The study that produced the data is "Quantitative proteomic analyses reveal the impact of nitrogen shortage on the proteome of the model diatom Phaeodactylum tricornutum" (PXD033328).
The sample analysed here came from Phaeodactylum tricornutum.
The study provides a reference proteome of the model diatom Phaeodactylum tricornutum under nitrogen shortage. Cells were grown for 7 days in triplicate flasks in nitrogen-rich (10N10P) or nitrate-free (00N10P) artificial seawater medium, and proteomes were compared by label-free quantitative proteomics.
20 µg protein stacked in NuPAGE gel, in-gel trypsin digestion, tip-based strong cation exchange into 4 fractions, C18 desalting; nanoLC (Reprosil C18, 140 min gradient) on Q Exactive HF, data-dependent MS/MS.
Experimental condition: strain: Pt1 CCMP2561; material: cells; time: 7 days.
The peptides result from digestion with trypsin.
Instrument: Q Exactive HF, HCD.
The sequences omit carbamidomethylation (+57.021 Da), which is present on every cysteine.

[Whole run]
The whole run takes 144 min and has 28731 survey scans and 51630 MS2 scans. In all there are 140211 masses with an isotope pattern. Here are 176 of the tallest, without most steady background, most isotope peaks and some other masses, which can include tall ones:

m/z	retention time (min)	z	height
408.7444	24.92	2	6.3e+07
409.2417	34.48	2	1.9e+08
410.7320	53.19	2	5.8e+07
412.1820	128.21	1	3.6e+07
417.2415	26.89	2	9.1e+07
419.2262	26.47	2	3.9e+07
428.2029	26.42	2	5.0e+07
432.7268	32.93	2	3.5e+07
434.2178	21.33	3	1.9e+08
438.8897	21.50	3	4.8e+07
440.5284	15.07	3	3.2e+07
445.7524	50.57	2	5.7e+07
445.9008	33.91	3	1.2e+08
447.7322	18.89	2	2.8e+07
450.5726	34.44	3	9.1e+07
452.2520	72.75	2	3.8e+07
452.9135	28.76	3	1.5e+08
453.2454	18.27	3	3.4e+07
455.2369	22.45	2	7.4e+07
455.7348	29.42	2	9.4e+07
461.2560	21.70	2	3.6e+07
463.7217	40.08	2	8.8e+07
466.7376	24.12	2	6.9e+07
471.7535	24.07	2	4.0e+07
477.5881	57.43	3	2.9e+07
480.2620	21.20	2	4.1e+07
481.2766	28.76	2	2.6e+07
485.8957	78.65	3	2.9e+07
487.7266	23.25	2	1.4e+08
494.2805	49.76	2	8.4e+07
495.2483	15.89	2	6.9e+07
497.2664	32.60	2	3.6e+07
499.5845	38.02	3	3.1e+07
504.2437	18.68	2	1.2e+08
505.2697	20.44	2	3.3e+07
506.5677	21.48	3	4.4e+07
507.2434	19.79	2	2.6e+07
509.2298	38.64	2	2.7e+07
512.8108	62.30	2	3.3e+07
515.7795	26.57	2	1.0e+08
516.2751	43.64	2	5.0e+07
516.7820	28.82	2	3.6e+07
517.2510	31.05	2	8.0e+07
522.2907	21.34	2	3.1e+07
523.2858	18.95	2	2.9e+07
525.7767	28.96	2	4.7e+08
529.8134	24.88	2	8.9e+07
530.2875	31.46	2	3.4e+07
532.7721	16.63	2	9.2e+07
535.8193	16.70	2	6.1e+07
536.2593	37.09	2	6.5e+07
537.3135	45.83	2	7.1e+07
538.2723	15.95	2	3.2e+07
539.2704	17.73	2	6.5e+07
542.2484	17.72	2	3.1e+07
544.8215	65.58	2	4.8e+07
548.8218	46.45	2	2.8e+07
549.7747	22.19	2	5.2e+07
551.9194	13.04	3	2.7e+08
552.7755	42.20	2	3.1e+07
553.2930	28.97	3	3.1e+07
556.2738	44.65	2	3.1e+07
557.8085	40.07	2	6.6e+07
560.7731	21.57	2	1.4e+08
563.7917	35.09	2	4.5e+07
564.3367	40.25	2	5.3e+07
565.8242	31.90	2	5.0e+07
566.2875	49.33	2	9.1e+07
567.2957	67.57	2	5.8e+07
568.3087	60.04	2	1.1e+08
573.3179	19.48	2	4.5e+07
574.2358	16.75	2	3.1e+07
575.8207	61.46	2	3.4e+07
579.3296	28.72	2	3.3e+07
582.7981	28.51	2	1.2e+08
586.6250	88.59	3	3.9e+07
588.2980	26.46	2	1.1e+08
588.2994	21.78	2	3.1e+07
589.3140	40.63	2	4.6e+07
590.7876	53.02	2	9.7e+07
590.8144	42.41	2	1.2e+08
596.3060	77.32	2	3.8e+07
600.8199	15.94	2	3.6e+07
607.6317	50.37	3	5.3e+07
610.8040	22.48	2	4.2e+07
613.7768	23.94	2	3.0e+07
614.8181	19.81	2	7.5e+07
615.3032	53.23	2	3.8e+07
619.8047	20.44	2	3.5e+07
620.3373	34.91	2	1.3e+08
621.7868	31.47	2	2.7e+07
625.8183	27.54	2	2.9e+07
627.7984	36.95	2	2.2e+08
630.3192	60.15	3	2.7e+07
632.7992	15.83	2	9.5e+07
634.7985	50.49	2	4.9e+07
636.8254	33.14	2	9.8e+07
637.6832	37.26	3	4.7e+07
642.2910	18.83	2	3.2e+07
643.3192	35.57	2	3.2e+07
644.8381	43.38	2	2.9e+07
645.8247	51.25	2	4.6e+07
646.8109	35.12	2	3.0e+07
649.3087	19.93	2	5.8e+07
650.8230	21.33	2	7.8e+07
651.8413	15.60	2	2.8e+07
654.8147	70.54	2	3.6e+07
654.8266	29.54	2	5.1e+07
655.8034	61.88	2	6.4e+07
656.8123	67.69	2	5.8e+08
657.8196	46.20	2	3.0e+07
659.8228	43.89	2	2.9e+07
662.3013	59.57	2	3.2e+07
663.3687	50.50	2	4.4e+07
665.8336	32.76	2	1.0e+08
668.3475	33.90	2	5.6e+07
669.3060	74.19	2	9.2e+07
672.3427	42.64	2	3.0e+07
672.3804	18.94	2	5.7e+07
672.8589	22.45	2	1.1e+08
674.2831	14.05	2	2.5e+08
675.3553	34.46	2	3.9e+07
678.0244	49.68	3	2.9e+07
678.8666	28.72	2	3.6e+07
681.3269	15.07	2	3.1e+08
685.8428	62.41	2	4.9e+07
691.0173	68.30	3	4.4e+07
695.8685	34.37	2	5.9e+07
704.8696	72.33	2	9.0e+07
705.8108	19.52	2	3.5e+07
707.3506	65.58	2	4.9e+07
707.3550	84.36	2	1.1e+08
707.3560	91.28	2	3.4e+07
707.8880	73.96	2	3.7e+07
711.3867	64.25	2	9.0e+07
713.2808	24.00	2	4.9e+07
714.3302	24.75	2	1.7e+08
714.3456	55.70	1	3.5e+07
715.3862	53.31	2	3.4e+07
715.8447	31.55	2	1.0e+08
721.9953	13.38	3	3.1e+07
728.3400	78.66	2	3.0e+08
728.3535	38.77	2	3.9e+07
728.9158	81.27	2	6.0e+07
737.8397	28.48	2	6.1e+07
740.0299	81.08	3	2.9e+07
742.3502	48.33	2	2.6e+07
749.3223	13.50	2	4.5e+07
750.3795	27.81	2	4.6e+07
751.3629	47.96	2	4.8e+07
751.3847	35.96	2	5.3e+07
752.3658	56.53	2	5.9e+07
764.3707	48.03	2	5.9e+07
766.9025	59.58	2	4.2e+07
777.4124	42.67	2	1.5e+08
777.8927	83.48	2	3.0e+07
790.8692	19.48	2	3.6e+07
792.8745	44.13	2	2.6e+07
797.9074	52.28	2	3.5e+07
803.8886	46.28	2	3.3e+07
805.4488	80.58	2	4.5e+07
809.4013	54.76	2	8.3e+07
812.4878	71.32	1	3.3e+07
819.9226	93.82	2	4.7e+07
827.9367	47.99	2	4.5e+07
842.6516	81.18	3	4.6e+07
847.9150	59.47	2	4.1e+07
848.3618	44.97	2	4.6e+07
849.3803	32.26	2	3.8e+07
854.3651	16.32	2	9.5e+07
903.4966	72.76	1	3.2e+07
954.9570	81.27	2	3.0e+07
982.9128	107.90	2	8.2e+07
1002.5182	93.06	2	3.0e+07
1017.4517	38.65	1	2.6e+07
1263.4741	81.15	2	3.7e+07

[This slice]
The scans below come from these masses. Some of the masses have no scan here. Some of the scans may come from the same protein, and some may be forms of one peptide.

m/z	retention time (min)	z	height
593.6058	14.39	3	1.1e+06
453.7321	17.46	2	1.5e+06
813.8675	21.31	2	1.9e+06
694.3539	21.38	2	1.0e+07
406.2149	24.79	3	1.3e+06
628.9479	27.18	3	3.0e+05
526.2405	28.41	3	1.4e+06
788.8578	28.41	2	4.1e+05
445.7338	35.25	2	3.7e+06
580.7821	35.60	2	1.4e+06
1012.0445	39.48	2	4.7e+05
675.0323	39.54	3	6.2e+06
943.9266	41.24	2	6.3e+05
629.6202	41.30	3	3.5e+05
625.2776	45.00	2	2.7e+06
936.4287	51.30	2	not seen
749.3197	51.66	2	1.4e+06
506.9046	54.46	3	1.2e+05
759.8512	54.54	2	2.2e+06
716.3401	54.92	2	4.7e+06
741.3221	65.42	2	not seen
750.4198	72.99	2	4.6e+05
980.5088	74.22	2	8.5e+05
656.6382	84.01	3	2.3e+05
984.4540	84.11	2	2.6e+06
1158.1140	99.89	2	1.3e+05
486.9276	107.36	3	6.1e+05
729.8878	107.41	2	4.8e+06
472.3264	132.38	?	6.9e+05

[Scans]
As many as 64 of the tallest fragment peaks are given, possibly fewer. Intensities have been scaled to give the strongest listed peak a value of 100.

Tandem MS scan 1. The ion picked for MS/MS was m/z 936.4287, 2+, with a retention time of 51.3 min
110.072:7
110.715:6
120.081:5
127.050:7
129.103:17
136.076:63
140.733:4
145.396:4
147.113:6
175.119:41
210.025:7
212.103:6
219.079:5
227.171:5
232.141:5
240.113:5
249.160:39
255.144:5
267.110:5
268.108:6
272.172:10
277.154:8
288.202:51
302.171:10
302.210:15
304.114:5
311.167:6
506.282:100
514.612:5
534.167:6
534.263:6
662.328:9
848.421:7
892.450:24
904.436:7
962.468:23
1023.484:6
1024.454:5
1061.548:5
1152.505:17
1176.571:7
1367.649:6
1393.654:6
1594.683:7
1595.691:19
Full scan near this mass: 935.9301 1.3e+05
Explained peaks:
ion	m/z
y(1) +R	175.119
y(2) +I	288.202
y(4) +MD	534.263
y(5) +Q	662.328
y(7) +SV	848.421
y(8) +N	962.468
y(9) +V	1061.548
y(10) +D	1176.571
y(14)	1594.683
b(2) +IY	277.154
a(2)	249.160
SDT internal	304.114
immonium Y	136.076
y(14) 13C	1595.691
Best hit: IYSDTDDVNSVQMDIR picked at isotope +1 0.99
Protein: Magnesium-protoporphyrin IX methyltransferase C-terminal domain-containing protein (PTTT1_LOCUS48475, A0A8J9X7X2)

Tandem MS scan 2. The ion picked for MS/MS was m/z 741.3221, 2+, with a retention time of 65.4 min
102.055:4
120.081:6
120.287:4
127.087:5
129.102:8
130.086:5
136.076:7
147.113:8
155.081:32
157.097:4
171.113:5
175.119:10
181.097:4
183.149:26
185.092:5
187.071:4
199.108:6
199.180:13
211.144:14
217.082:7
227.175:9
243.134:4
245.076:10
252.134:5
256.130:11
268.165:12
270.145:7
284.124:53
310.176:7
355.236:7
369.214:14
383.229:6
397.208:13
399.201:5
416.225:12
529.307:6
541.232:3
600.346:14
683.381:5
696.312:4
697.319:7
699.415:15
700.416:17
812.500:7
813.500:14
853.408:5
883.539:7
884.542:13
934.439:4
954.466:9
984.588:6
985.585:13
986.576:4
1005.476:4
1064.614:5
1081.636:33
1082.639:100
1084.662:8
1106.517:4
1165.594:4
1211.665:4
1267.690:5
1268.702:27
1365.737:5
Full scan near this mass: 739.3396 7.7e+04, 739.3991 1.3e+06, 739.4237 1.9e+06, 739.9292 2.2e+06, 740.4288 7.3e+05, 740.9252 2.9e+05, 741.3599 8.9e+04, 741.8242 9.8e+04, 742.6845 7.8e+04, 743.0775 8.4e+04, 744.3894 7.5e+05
Explained peaks:
ion	m/z
y(1) +R	175.119
y(7)	934.439
y(8) +A	1005.476
y(9) +T	1106.517
b(2) +DE	245.076
a(2)	217.082
immonium E	102.055
immonium F	120.081
immonium Y	136.076
Best hit: DEMTATNFYFSR 0.90
Protein: Magnesium-protoporphyrin IX methyltransferase C-terminal domain-containing protein (PTTT1_LOCUS48475, A0A8J9X7X2)

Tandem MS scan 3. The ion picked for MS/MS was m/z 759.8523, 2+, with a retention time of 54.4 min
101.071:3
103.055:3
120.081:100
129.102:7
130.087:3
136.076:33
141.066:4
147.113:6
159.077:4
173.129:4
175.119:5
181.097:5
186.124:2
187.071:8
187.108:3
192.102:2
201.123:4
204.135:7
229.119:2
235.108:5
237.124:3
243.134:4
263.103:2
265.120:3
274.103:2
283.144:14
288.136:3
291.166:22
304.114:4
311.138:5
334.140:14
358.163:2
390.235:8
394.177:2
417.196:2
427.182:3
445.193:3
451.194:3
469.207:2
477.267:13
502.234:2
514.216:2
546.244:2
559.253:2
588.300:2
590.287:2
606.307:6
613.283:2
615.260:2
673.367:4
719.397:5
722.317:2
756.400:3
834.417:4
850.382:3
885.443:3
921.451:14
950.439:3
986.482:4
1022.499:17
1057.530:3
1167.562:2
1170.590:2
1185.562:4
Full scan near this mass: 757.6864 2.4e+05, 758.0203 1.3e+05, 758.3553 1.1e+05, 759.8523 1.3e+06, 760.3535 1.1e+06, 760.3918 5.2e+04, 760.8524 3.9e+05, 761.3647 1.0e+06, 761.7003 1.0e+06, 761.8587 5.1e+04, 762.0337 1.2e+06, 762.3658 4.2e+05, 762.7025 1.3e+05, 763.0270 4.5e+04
Explained peaks:
ion	m/z
y(1) +K	147.113
y(2) +G	204.135
y(3) +S	291.166
y(4) +V	390.235
y(5) +S	477.267
y(6) +E	606.307
y(7) +L	719.397
y(8) +D	834.417
y(9) +S	921.451
y(10) +T	1022.499
y(11) +Y	1185.562
b(2) +AD	187.071
b(3) +F	334.140
y(1)-H2O	129.102
y(1)-NH3	130.087
y(2)-H2O	186.124
y(2)-NH3	187.108
y(6)-H2O	588.300
y(11)-H2O	1167.562
a(2)	159.077
DL-CO internal	201.123
DL internal	229.119
DF-CO internal	235.108
YT-CO internal	237.124
LE internal	243.134
DF internal	263.103
YT internal	265.120
FY-CO internal	283.144
TSD internal	304.114
FY internal	311.138
DLE internal	358.163
TSDL internal	417.196
SDLE internal	445.193
immonium F	120.081
immonium Y	136.076
Best hit: ADFYTSDLESVSGK 0.99
Protein: Magnesium-protoporphyrin IX methyltransferase C-terminal domain-containing protein (PTTT1_LOCUS48475, A0A8J9X7X2)

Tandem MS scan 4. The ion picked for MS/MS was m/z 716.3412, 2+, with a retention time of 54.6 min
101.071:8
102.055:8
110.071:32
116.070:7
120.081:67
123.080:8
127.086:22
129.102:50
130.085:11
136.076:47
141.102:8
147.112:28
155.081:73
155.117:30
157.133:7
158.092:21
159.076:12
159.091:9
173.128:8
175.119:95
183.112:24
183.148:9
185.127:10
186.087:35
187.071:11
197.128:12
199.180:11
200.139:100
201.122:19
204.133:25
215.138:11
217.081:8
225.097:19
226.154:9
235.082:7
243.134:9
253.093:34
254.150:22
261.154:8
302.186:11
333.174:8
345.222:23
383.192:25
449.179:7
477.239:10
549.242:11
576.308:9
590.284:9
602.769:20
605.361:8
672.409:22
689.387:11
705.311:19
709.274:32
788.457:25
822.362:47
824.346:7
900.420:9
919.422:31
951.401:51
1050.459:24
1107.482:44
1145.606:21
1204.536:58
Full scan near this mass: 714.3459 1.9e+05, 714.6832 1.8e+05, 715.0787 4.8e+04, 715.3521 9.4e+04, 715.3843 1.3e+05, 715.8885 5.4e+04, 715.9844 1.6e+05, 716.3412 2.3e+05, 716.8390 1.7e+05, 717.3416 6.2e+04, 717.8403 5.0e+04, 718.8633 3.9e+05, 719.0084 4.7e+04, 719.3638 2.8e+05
Explained peaks:
ion	m/z
y(1) +R	175.119
y(4) +CVD	549.242
y(5) +C	709.274
y(6) +L	822.362
y(7) +E	951.401
y(8) +V	1050.459
y(9) +G	1107.482
y(10) +P	1204.536
y(10)++	602.769
y(1)-NH3	158.092
a(2)	200.139
PGV internal	254.150
PGVE internal	383.192
immonium E	102.055
Best hit: NLPGVELCCVDR 0.99
Protein: Large ribosomal subunit protein uL4 C-terminal domain-containing protein (PHATRDRAFT_51018, B7G1Y6)

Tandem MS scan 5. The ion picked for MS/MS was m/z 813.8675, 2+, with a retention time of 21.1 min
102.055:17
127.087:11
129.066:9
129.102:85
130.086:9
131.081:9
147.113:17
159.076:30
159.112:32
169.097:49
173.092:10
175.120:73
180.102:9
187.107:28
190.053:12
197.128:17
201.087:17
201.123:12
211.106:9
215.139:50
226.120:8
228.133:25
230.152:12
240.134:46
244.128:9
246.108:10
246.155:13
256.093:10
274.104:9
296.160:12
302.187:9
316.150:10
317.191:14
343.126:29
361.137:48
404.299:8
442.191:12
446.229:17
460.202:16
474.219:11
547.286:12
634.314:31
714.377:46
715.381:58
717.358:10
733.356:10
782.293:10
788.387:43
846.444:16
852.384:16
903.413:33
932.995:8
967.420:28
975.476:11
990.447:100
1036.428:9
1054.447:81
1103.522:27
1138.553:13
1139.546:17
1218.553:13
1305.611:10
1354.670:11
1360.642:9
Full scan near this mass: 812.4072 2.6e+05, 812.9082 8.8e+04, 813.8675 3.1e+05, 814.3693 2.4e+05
Explained peaks:
ion	m/z
y(1) +R	175.120
y(2) +A	246.155
y(3) +A	317.191
y(4) +E	446.229
y(5) +T	547.286
y(6) +S	634.314
y(8) +AM[+15.9949]	852.384
y(9) +D	967.420
y(10) +S	1054.447
b(2) +VS	187.107
b(5) +ASD	460.202
y(8)-CH4SO	788.387
y(9)-CH4SO	903.413
y(10)-CH4SO	990.447
y(10)-H2O	1036.428
y(11)-CH4SO	1103.522
y(12)-CH4SO	1218.553
b(2)-H2O	169.097
b(3)-H2O	240.134
b(5)-H2O	442.191
a(2)	159.112
a(3)	230.152
SAS internal	246.108
ASD-H2O internal	256.093
ASD internal	274.104
SDI internal	316.150
SASD internal	361.137
immonium E	102.055
Best hit: VSASDISDAM[+15.9949]STEAAR 0.99
Protein: Magnesium-protoporphyrin IX methyltransferase C-terminal domain-containing protein (PTTT1_LOCUS48475, A0A8J9X7X2)

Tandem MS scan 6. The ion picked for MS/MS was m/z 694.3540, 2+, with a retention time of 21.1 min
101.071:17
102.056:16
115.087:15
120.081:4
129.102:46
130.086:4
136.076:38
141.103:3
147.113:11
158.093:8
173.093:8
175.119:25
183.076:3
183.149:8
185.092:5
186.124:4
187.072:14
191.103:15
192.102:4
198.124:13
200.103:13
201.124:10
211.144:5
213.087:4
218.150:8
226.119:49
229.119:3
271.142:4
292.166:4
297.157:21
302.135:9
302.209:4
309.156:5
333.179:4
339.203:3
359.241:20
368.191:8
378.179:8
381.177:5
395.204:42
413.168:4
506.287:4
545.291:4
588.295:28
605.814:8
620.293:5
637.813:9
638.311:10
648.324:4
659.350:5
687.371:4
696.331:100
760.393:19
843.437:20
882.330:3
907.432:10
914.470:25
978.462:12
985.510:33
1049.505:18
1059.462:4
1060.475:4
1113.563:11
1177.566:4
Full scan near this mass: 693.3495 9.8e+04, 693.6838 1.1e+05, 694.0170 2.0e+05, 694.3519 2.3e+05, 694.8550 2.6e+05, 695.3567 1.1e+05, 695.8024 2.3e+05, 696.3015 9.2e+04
Explained peaks:
ion	m/z
y(1) +R	175.119
y(3) +LA	359.241
y(6) +NAD	659.350
y(7) +T	760.393
y(8) +M[+15.9949]	907.432
y(9) +A	978.462
y(10) +A	1049.505
y(11) +Q	1177.566
y(12)++ +P	637.813
b(2) +IP	211.144
b(3) +Q	339.203
y(1)-NH3	158.093
y(8)-CH4SO	843.437
y(9)-CH4SO	914.470
y(10)-CH4SO	985.510
y(11)-CH4SO	1113.563
y(12)-CH4SO++	605.814
a(2)	183.149
immonium Q	101.071
y(12)++ 13C	638.311
Best hit: IPQAAM[+15.9949]TNADLAR 0.99
Protein: Large ribosomal subunit protein uL4 C-terminal domain-containing protein (PHATRDRAFT_51018, B7G1Y6)

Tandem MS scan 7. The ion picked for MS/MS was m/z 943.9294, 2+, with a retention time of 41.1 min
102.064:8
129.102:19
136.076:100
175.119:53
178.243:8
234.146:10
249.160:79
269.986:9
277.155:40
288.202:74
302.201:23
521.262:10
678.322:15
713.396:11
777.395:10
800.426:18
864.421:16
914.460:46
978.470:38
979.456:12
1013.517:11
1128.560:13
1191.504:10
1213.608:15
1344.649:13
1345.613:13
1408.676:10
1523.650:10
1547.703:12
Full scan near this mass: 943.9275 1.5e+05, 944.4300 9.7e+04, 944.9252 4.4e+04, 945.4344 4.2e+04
Explained peaks:
ion	m/z
y(1) +R	175.119
y(2) +I	288.202
y(5) +QM[+15.9949]D	678.322
y(6) +V	777.395
y(7) +S	864.421
y(8) +N	978.470
y(13)	1523.650
b(2) +IY	277.155
y(6)-CH4SO	713.396
y(7)-CH4SO	800.426
y(10)-CH4SO	1128.560
b(11)-H2O	1191.504
a(2)	249.160
immonium Y	136.076
Best hit: IYSDTDDVNSVQM[+15.9949]DIR 0.99
Protein: Magnesium-protoporphyrin IX methyltransferase C-terminal domain-containing protein (PTTT1_LOCUS48475, A0A8J9X7X2)

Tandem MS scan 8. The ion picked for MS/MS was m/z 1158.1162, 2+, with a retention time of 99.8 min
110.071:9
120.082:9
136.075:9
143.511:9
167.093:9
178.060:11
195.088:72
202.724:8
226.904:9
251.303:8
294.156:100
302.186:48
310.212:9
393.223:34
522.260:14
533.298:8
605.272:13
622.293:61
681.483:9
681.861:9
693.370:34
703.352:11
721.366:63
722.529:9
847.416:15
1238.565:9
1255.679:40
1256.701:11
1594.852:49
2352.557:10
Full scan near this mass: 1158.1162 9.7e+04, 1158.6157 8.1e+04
Explained peaks:
ion	m/z
y(5)	533.298
y(8) +ENA	847.416
y(12)	1255.679
y(15) +PEI	1594.852
b(2) +GH	195.088
b(3) +V	294.156
b(4) +V	393.223
b(6) +DN	622.293
b(7) +V	721.366
b(6)-NH3	605.272
b(7)-H2O	703.352
a(2)	167.093
a(7)	693.370
PLV internal	310.212
immonium H	110.071
Best hit: GHVVDNVPEIPLVVENAVESAK 0.90
Protein: Large ribosomal subunit protein uL4 C-terminal domain-containing protein (PHATRDRAFT_51018, B7G1Y6)

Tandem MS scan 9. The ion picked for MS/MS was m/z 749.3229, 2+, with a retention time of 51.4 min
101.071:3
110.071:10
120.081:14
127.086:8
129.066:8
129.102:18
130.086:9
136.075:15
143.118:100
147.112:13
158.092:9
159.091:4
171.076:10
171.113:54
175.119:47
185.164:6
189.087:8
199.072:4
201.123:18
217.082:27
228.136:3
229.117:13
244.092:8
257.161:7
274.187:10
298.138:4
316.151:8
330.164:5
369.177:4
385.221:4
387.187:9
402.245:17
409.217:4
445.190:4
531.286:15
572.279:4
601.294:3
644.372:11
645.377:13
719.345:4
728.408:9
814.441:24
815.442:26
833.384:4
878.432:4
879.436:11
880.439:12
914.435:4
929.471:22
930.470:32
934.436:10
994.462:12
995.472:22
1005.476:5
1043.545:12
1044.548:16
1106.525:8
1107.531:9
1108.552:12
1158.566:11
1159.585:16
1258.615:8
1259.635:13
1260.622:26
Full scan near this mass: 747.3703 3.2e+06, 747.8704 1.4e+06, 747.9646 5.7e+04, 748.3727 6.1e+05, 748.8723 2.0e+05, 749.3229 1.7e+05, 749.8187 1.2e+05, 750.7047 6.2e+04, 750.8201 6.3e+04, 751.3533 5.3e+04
Relative to scan 2, the neutral mass is about 16.00 Da heavier. The peaks in common include that scan's y(1), y(7), y(8) and y(9).
Explained peaks:
ion	m/z
y(1) +R	175.119
y(3) +FS	409.217
y(4) +Y	572.279
y(5) +F	719.345
y(6) +N	833.384
y(7) +T	934.436
y(8) +A	1005.476
y(9) +T	1106.525
y(1)-NH3	158.092
a(2)	217.082
immonium F	120.081
immonium Y	136.075
y(9) 13C	1107.531
Best hit: DEM[+15.9949]TATNFYFSR 0.99
Protein: Magnesium-protoporphyrin IX methyltransferase C-terminal domain-containing protein (PTTT1_LOCUS48475, A0A8J9X7X2)

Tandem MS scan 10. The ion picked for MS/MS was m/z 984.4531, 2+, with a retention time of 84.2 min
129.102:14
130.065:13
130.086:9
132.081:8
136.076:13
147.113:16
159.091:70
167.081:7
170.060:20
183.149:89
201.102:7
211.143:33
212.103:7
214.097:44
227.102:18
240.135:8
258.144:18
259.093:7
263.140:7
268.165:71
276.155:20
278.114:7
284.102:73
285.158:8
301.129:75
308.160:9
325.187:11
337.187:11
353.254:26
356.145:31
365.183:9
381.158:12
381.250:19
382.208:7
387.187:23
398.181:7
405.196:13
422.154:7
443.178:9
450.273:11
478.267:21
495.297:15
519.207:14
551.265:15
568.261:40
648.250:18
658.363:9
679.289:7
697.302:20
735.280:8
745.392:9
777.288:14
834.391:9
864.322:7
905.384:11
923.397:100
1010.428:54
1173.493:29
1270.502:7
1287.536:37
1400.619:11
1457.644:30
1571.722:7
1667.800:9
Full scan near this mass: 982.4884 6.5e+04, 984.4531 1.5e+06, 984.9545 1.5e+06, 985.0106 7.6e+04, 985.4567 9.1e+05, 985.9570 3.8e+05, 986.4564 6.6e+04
Explained peaks:
ion	m/z
y(1) +K	147.113
y(2) +E	276.155
y(3) +E	405.196
y(4) +Y	568.261
y(5) +E	697.302
y(7) +PE	923.397
y(8) +S	1010.428
y(9) +Y	1173.493
y(10) +N	1287.536
y(11) +L	1400.619
y(12) +G	1457.644
y(14)++ +PL	834.391
b(2) +WN	301.129
b(3) +P	398.181
y(1)-H2O	129.102
y(1)-NH3	130.086
y(2)-H2O	258.144
y(3)-H2O	387.187
y(5)-H2O	679.289
y(7)-H2O	905.384
y(10)-NH3	1270.502
b(2)-NH3	284.102
b(3)-NH3	381.158
b(5)-NH3	551.265
PL-CO internal	183.149
PL internal	211.143
NP internal	212.103
PE internal	227.102
EE internal	259.093
PLG internal	268.165
NY internal	278.114
GLN internal	285.158
NPL internal	325.187
PEE internal	356.145
PLGL internal	381.250
NPLG internal	382.208
EEY internal	422.154
SPEE internal	443.178
PEEY internal	519.207
PEEYE internal	648.250
PEEYEE internal	777.288
immonium Y	136.076
immonium W	159.091
Best hit: WNPLGLNYSPEEYEEK 0.99
Protein: Chlorophyll a-b binding protein, chloroplastic (PTTT1_LOCUS50880, A0A8J9TFJ8)

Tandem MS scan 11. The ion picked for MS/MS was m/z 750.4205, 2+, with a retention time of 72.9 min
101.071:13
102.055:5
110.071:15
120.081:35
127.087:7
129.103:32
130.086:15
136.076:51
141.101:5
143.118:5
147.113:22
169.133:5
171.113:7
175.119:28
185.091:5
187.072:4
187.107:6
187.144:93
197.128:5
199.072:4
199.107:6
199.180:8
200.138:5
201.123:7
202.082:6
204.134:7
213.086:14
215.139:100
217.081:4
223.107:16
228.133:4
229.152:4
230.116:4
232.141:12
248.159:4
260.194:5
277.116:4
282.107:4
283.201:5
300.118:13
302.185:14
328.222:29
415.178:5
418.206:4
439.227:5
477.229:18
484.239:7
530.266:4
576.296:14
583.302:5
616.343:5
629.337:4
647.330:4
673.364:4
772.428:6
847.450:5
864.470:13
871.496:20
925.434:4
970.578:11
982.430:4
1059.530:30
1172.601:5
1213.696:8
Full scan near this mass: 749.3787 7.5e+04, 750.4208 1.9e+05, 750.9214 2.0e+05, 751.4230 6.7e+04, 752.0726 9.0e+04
Explained peaks:
ion	m/z
y(1) +K	147.113
y(2) +G	204.134
y(5) +SAD	477.229
y(6) +V	576.296
y(7) +A	647.330
y(9) +SL	847.450
y(11) +PD	1059.530
y(11)++	530.266
b(2) +TI	215.139
b(3) +I	328.222
y(1)-H2O	129.103
y(1)-NH3	130.086
y(2)-NH3	187.107
b(2)-H2O	197.128
a(2)	187.144
AV-CO internal	143.118
AV internal	171.113
PD-CO internal	185.091
AD internal	187.072
SL internal	201.123
PD internal	213.086
PDS-H2O internal	282.107
PDS internal	300.118
PDSLA internal	484.239
Best hit: TIILPDSLAVSADGK 0.99
Protein: Uncharacterized protein (PHATR_46878, B5Y426)

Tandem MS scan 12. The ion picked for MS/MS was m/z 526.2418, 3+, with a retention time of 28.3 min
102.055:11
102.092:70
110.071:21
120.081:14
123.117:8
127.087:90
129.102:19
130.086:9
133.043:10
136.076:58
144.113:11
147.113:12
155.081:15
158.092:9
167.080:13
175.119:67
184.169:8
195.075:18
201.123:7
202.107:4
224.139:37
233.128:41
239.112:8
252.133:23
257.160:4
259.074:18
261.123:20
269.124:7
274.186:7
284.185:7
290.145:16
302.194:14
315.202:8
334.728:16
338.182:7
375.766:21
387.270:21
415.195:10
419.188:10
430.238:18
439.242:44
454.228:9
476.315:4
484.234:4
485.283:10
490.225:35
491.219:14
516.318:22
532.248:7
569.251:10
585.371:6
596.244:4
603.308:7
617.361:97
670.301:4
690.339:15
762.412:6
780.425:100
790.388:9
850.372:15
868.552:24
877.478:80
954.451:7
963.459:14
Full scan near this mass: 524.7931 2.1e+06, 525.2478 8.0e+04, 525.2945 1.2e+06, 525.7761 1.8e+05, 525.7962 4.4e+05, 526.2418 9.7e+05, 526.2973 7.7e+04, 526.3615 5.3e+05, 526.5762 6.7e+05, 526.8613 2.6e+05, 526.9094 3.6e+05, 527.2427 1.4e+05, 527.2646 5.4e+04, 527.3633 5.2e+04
Explained peaks:
ion	m/z
y(1) +R	175.119
y(2) +D	290.145
y(3) +E	419.188
y(4) +A	490.225
y(5) +L	603.308
y(6) +S	690.339
y(7) +C	850.372
y(8) +L	963.459
y(1)-NH3	158.092
b(2)-H2O	259.074
b(5)-H2O	596.244
a(1)	102.055
immonium H	110.071
immonium C(cam)	133.043
Best hit: EM[+15.9949]VTHLCSLAEDR 0.99
Protein: Magnesium-protoporphyrin IX methyltransferase C-terminal domain-containing protein (PTTT1_LOCUS48475, A0A8J9X7X2)

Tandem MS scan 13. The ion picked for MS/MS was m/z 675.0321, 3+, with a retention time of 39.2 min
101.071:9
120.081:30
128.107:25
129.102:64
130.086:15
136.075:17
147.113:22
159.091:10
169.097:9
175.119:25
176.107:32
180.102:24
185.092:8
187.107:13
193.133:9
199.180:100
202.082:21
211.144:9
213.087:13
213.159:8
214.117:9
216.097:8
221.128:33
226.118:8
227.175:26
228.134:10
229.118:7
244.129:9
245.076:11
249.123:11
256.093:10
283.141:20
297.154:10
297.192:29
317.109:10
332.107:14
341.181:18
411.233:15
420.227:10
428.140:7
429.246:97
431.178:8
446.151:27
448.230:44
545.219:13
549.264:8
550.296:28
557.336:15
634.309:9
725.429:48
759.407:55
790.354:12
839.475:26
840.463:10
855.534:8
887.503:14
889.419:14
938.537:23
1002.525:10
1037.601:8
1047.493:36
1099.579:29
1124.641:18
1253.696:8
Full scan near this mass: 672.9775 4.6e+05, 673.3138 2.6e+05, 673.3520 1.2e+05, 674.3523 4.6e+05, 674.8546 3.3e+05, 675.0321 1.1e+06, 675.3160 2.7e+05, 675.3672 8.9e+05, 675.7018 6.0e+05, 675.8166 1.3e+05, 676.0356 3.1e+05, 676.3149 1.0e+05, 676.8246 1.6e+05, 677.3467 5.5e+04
Explained peaks:
ion	m/z
y(1) +K	147.113
y(4) +PGQ	429.246
y(5) +K	557.336
y(7) +PA	725.429
y(8) +N	839.475
y(9) +V	938.537
y(10) +V	1037.601
y(11) +S	1124.641
b(2) +II	227.175
y(1)-H2O	129.102
y(1)-NH3	130.086
y(4)-H2O	411.233
a(2)	199.180
NPA internal	283.141
PAK internal	297.192
NSD internal	317.109
SDE internal	332.107
SDEV internal	431.178
NSDE internal	446.151
immonium Q	101.071
Best hit: IINSDEVQSVVNPAKPGQK 0.99
Protein: Large ribosomal subunit protein uL4 C-terminal domain-containing protein (PHATRDRAFT_51018, B7G1Y6)

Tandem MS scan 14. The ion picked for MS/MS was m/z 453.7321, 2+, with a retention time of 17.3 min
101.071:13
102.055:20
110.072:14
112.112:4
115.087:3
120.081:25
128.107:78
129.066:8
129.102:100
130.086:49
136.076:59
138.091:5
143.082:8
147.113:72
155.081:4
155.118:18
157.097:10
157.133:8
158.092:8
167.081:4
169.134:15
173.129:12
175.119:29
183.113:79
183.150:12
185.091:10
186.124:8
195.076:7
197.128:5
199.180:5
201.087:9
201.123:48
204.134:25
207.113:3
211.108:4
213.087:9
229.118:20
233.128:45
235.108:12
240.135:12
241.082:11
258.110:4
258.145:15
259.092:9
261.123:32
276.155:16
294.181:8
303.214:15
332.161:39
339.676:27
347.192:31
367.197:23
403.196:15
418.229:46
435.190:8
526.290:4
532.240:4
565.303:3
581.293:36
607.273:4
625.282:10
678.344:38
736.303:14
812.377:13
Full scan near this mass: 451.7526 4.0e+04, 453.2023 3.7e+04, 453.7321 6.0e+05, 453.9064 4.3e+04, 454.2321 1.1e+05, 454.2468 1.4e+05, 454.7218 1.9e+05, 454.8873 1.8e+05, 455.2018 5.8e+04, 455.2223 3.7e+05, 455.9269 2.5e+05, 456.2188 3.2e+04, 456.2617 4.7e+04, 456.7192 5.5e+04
Explained peaks:
ion	m/z
y(1) +K	147.113
y(2) +E	276.155
y(3) +A	347.192
y(4) +A	418.229
y(5) +Y	581.293
y(6) +P	678.344
y(6)++	339.676
b(2) +LD	229.118
y(1)-H2O	129.102
y(1)-NH3	130.086
y(2)-H2O	258.145
b(2)-H2O	211.108
a(2)	201.123
PYA internal	332.161
PYAA internal	403.196
YAAE internal	435.190
PYAAE internal	532.240
immonium E	102.055
immonium Y	136.076
Best hit: LDPYAAEK 0.99
Protein: a variant or close relative of Large ribosomal subunit protein uL4 C-terminal domain-containing protein (PHATRDRAFT_51018, B7G1Y6)

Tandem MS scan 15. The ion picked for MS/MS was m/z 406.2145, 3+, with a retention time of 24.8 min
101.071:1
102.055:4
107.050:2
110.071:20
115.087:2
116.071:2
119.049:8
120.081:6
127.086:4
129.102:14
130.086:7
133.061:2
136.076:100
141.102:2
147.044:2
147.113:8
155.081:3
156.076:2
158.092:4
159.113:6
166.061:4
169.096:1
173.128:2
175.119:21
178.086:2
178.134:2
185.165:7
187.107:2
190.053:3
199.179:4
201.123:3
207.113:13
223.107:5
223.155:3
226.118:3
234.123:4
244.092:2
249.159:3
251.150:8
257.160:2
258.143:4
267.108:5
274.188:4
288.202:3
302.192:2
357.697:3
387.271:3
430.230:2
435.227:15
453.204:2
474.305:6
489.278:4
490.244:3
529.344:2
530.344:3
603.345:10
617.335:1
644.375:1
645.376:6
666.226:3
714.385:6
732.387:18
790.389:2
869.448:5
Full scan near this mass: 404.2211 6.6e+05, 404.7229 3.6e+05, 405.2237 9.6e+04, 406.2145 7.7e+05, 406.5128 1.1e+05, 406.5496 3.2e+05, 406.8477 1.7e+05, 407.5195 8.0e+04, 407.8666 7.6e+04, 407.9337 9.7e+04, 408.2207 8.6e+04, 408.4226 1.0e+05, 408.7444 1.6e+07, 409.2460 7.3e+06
Explained peaks:
ion	m/z
y(1) +R	175.119
y(2) +V	274.188
y(3) +I	387.271
y(4) +S	474.305
y(5) +E	603.345
y(6) +E	732.387
y(7) +H	869.448
y(7)++	435.227
y(1)-NH3	158.092
y(2)-NH3	257.160
y(6)-H2O	714.385
b(4)-H2O++	234.123
a(2)	207.113
SI-CO internal	173.128
SI internal	201.123
LH-CO internal	223.155
LH internal	251.150
HE internal	267.108
immonium E	102.055
immonium H	110.071
immonium Y	136.076
Best hit: AYLHEESIVR 0.99
Protein: Magnesium-protoporphyrin IX methyltransferase C-terminal domain-containing protein (PTTT1_LOCUS48475, A0A8J9X7X2)

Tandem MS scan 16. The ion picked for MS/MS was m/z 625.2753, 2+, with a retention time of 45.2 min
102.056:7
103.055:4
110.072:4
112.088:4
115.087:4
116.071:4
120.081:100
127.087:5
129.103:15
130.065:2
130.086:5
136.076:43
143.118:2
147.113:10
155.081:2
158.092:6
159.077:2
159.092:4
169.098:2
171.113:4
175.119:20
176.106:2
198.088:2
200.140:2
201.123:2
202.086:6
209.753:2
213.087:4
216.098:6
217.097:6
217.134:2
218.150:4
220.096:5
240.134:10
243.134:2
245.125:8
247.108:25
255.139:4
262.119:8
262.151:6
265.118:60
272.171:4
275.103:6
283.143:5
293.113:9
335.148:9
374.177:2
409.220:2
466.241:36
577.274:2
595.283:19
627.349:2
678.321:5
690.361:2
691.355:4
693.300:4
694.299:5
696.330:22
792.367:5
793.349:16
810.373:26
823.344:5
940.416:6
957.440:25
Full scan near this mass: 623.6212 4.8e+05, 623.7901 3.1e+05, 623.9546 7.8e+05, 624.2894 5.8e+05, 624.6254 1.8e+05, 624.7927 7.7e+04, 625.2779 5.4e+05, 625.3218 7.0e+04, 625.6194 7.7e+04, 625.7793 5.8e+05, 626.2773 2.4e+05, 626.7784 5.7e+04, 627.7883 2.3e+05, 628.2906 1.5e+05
Explained peaks:
ion	m/z
y(1) +R	175.119
y(2) +S	262.151
y(3) +F	409.220
y(4) +G	466.241
y(5) +E	595.283
y(6) +T	696.330
y(7) +N	810.373
y(8) +F	957.440
b(2) +EY	293.113
y(1)-NH3	158.092
y(2)-NH3	245.125
y(5)-H2O	577.274
y(6)-H2O	678.321
y(7)-H2O	792.367
y(7)-NH3	793.349
y(8)-NH3	940.416
b(2)-H2O	275.103
a(1)	102.056
a(2)	265.118
NT-H2O internal	198.088
NT internal	216.098
FN internal	262.119
immonium R-NH3	112.088
immonium F	120.081
immonium Y	136.076
Best hit: EYFNTEGFSR 0.99
Protein: Magnesium-protoporphyrin IX methyltransferase C-terminal domain-containing protein (PTTT1_LOCUS48475, A0A8J9X7X2)

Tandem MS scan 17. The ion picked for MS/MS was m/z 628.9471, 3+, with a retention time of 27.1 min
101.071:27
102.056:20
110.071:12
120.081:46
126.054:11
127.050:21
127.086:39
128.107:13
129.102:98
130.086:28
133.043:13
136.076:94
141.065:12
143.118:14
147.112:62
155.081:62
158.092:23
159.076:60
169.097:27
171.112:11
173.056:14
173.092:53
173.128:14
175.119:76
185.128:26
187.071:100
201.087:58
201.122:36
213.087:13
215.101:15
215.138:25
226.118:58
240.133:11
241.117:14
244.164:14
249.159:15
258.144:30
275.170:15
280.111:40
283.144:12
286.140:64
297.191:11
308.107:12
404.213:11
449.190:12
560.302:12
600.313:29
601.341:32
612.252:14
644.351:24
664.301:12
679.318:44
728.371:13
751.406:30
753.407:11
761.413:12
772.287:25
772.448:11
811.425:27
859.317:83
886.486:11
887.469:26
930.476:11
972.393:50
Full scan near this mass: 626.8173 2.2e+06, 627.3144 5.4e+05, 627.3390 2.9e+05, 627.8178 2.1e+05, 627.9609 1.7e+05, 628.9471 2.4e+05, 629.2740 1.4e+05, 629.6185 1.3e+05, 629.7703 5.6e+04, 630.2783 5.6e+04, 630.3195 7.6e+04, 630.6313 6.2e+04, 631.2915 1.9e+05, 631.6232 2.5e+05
Explained peaks: no assignments
Best hit: unassigned

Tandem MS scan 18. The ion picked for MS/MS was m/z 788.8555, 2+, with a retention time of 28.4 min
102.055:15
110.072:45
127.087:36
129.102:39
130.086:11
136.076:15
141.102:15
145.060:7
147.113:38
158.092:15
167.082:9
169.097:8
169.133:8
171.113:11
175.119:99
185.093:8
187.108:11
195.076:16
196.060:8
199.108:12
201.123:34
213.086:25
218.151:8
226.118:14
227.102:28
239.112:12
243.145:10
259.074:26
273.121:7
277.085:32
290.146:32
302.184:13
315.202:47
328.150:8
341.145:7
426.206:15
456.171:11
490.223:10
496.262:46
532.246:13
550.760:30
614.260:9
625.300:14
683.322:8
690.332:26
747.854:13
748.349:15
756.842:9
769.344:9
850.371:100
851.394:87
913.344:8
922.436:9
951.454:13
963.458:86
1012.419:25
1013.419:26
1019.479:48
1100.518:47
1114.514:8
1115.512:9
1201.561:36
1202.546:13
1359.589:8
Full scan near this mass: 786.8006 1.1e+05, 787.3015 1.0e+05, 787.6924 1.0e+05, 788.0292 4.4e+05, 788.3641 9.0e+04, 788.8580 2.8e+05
Same neutral mass as scan 12, at another charge and at about the same time. Recurring here: scan 12's y(1), y(2), y(4), y(7) and y(8).
Explained peaks:
ion	m/z
y(1) +R	175.119
y(2) +D	290.146
y(4) +AE	490.223
y(7) +CSL	850.371
y(8) +L	963.458
y(9) +H	1100.518
y(9)++	550.760
y(10) +T	1201.561
b(2) +EM[+15.9949]	277.085
b(5) +VTH	614.260
y(1)-NH3	158.092
y(2)-NH3	273.121
b(2)-CH4SO	213.086
b(2)-H2O	259.074
a(1)	102.055
VT internal	201.123
TH internal	239.112
immonium H	110.072
Best hit: EM[+15.9949]VTHLCSLAEDR 0.99
Protein: Magnesium-protoporphyrin IX methyltransferase C-terminal domain-containing protein (PTTT1_LOCUS48475, A0A8J9X7X2)

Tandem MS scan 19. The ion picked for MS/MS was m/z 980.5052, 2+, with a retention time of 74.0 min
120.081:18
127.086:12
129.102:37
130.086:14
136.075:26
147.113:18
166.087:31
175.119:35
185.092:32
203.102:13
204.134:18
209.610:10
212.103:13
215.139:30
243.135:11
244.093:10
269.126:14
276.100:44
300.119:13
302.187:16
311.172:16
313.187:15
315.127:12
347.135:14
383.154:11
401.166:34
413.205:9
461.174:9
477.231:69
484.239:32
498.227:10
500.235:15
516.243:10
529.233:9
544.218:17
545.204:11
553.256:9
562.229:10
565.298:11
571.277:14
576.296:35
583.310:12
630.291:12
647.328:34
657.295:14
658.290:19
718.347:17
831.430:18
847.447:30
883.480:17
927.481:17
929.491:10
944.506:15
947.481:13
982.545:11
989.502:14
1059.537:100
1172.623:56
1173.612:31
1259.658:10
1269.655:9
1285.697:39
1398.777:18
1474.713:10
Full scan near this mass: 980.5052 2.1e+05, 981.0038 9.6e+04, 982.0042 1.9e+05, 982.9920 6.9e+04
Compared with scan 11, the neutral mass is about 460.17 Da heavier. Shared peaks include scan 11's y(1), y(2), y(5), y(6), y(7), y(9) and y(11).
Explained peaks:
ion	m/z
y(1) +K	147.113
y(2) +G	204.134
y(5) +SAD	477.231
y(6) +V	576.296
y(7) +A	647.328
y(9) +SL	847.447
y(11) +PD	1059.537
y(12) +L	1172.623
y(13) +I	1285.697
y(14) +I	1398.777
b(3) +AGM[+15.9949]	276.100
b(4) +A	347.135
b(5) +N	461.174
b(6) +T	562.229
y(1)-H2O	129.102
y(1)-NH3	130.086
b(3)-CH4SO	212.103
b(6)-CH4SO	498.227
b(6)-H2O	544.218
b(6)-NH3	545.204
b(7)-H2O	657.295
b(7)-NH3	658.290
b(9)-H2O	883.480
TI internal	215.139
ADG internal	244.093
PDS internal	300.119
LPDS internal	413.205
PDSLA internal	484.239
PDSLAV internal	583.310
Best hit: AGM[+15.9949]ANTIILPDSLAVSADGK 0.99
Protein: Uncharacterized protein (PHATR_46878, B5Y426)

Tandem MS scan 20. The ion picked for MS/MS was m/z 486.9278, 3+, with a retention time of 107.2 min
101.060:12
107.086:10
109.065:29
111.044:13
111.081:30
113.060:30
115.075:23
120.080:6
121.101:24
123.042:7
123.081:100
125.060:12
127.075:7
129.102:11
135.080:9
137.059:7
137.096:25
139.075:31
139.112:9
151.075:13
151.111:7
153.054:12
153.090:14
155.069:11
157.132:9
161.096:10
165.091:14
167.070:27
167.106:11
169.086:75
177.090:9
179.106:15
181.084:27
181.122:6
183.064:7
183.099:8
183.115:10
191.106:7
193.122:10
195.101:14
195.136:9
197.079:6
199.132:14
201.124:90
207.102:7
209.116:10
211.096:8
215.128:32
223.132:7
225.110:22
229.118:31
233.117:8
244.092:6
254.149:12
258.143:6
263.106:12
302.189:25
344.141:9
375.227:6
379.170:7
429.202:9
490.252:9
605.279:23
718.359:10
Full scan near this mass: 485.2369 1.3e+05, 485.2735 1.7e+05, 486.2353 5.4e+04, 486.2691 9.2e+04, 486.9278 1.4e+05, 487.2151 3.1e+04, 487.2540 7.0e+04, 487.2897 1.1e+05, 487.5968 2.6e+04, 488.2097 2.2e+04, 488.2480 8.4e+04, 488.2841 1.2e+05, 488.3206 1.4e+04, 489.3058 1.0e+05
Explained peaks:
ion	m/z
y(3) +VEK	375.227
y(4) +D	490.252
y(5) +D	605.279
y(6) +L	718.359
b(2) +DI	229.118
y(1)-H2O	129.102
y(2)-H2O	258.143
a(2)	201.124
Best hit: DILSAIGALDDVEK 0.90
Protein: Large ribosomal subunit protein uL4 C-terminal domain-containing protein (PHATRDRAFT_51018, B7G1Y6)

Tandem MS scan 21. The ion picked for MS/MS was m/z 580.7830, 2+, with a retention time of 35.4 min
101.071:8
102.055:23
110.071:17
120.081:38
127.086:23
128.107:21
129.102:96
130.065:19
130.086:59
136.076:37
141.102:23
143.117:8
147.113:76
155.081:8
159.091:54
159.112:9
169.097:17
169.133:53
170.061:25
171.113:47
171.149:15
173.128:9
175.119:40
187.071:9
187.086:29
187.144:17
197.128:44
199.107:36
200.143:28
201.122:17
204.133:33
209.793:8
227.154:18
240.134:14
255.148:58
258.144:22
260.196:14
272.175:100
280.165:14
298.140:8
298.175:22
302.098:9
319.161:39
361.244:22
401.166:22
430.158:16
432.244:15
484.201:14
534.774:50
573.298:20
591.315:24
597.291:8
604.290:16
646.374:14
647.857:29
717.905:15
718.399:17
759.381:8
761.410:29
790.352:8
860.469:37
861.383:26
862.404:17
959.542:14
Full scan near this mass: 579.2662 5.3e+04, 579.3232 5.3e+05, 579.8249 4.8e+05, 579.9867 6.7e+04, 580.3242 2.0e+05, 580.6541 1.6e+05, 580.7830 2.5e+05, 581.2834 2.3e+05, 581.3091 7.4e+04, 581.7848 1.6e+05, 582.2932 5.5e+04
Explained peaks:
ion	m/z
y(1) +K	147.113
y(2) +G	204.133
y(3) +D	319.161
y(4) +I	432.244
y(6) +GD	604.290
y(8) +AD	790.352
y(9) +A	861.383
y(1)-H2O	129.102
y(1)-NH3	130.086
a(2)	272.175
DGDI internal	401.166
immonium W	159.091
Best hit: WIAADGDIDGK 0.99
Protein: Magnesium-protoporphyrin IX methyltransferase C-terminal domain-containing protein (PTTT1_LOCUS48475, A0A8J9X7X2)
Probable co-eluting peptide: TPVVDGEVTIK, 2+, precursor 579.32. Ions: b(2) 199.107, y(2) 260.196, b(3) 298.175, y(3) 361.244, y(6) 646.374, y(8) 860.469, y(9) 959.542

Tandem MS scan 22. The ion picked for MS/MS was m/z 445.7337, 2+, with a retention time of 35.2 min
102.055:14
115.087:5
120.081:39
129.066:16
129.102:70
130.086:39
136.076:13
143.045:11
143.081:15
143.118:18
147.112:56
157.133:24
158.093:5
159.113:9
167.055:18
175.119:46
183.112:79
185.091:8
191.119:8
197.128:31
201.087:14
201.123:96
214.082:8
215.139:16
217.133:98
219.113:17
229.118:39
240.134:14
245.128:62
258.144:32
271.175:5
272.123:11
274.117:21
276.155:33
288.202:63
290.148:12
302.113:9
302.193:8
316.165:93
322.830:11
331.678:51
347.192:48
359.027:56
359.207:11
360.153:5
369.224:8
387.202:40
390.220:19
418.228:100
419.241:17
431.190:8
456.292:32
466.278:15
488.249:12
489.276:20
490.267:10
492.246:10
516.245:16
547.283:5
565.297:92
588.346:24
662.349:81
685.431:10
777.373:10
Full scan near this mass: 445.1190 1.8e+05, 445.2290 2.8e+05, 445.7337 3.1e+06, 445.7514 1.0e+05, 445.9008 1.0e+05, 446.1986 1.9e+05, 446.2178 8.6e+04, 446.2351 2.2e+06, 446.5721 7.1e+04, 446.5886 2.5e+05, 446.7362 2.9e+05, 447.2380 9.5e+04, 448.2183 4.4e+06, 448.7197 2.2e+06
Explained peaks:
ion	m/z
y(1) +K	147.112
y(2) +E	276.155
y(3) +A	347.192
y(4) +A	418.228
y(5) +F	565.297
y(6) +P	662.349
y(6)++	331.678
y(7) +D	777.373
b(2) +LD	229.118
y(1)-H2O	129.102
y(1)-NH3	130.086
y(2)-H2O	258.144
y(5)-H2O	547.283
a(2)	201.123
AAE internal	272.123
FAA internal	290.148
PFA internal	316.165
DPF internal	360.153
PFAA internal	387.202
DPFA internal	431.190
PFAAE internal	516.245
immonium E	102.055
immonium F	120.081
Best hit: LDPFAAEK 0.99
Protein: Large ribosomal subunit protein uL4 C-terminal domain-containing protein (PHATRDRAFT_51018, B7G1Y6)

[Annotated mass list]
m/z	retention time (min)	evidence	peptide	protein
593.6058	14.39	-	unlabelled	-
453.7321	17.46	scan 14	LDPYAAEK	a variant or close relative of Large ribosomal subunit protein uL4 C-terminal domain-containing protein (B7G1Y6)
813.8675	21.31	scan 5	VSASDISDAM[+15.9949]STEAAR	Magnesium-protoporphyrin IX methyltransferase C-terminal domain-containing protein (A0A8J9X7X2)
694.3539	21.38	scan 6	IPQAAM[+15.9949]TNADLAR	Large ribosomal subunit protein uL4 C-terminal domain-containing protein (B7G1Y6)
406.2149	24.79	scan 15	AYLHEESIVR	Magnesium-protoporphyrin IX methyltransferase C-terminal domain-containing protein (A0A8J9X7X2)
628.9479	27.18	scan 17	unlabelled	-
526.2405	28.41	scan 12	EM[+15.9949]VTHLCSLAEDR	Magnesium-protoporphyrin IX methyltransferase C-terminal domain-containing protein (A0A8J9X7X2)
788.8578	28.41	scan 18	EM[+15.9949]VTHLCSLAEDR	Magnesium-protoporphyrin IX methyltransferase C-terminal domain-containing protein (A0A8J9X7X2)
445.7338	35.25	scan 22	LDPFAAEK	Large ribosomal subunit protein uL4 C-terminal domain-containing protein (B7G1Y6)
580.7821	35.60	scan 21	WIAADGDIDGK	Magnesium-protoporphyrin IX methyltransferase C-terminal domain-containing protein (A0A8J9X7X2)
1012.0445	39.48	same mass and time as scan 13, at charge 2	IINSDEVQSVVNPAKPGQK	Large ribosomal subunit protein uL4 C-terminal domain-containing protein (B7G1Y6)
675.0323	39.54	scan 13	IINSDEVQSVVNPAKPGQK	Large ribosomal subunit protein uL4 C-terminal domain-containing protein (B7G1Y6)
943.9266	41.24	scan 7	IYSDTDDVNSVQM[+15.9949]DIR	Magnesium-protoporphyrin IX methyltransferase C-terminal domain-containing protein (A0A8J9X7X2)
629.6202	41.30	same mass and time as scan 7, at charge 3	IYSDTDDVNSVQM[+15.9949]DIR	Magnesium-protoporphyrin IX methyltransferase C-terminal domain-containing protein (A0A8J9X7X2)
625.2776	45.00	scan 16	EYFNTEGFSR	Magnesium-protoporphyrin IX methyltransferase C-terminal domain-containing protein (A0A8J9X7X2)
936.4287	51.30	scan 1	IYSDTDDVNSVQMDIR picked at isotope +1	Magnesium-protoporphyrin IX methyltransferase C-terminal domain-containing protein (A0A8J9X7X2)
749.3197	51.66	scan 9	DEM[+15.9949]TATNFYFSR	Magnesium-protoporphyrin IX methyltransferase C-terminal domain-containing protein (A0A8J9X7X2)
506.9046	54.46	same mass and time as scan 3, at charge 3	ADFYTSDLESVSGK	Magnesium-protoporphyrin IX methyltransferase C-terminal domain-containing protein (A0A8J9X7X2)
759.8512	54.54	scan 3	ADFYTSDLESVSGK	Magnesium-protoporphyrin IX methyltransferase C-terminal domain-containing protein (A0A8J9X7X2)
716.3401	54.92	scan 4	NLPGVELCCVDR	Large ribosomal subunit protein uL4 C-terminal domain-containing protein (B7G1Y6)
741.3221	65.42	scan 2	DEMTATNFYFSR	Magnesium-protoporphyrin IX methyltransferase C-terminal domain-containing protein (A0A8J9X7X2)
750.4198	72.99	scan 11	TIILPDSLAVSADGK	Uncharacterized protein (B5Y426)
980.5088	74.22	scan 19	AGM[+15.9949]ANTIILPDSLAVSADGK	Uncharacterized protein (B5Y426)
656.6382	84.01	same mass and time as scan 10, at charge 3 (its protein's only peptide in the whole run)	WNPLGLNYSPEEYEEK	Chlorophyll a-b binding protein, chloroplastic (A0A8J9TFJ8) (rests on one peptide)
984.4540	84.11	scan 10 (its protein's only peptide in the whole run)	WNPLGLNYSPEEYEEK	Chlorophyll a-b binding protein, chloroplastic (A0A8J9TFJ8) (rests on one peptide)
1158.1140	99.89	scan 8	GHVVDNVPEIPLVVENAVESAK	Large ribosomal subunit protein uL4 C-terminal domain-containing protein (B7G1Y6)
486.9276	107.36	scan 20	DILSAIGALDDVEK	Large ribosomal subunit protein uL4 C-terminal domain-containing protein (B7G1Y6)
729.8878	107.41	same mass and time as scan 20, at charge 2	DILSAIGALDDVEK	Large ribosomal subunit protein uL4 C-terminal domain-containing protein (B7G1Y6)
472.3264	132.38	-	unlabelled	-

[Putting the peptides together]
- Scans 1, 2, 3, 5, 7, 9, 12, 15, 16, 18 and 21: 8 peptides of Magnesium-protoporphyrin IX methyltransferase C-terminal domain-containing protein (PTTT1_LOCUS48475, A0A8J9X7X2). These scans cover residues 44-53, 57-72, 85-95, 118-133, 142-155, 175-187, 218-227 and 240-251 of its 258 residues.
- Scans 4, 6, 8, 13, 14, 20 and 22: 7 peptides of Large ribosomal subunit protein uL4 C-terminal domain-containing protein (PHATRDRAFT_51018, B7G1Y6) or of its close relatives.
- Scans 11 and 19: 2 peptides of Uncharacterized protein (PHATR_46878, B5Y426). These scans cover residues 184-203 of its 283 residues.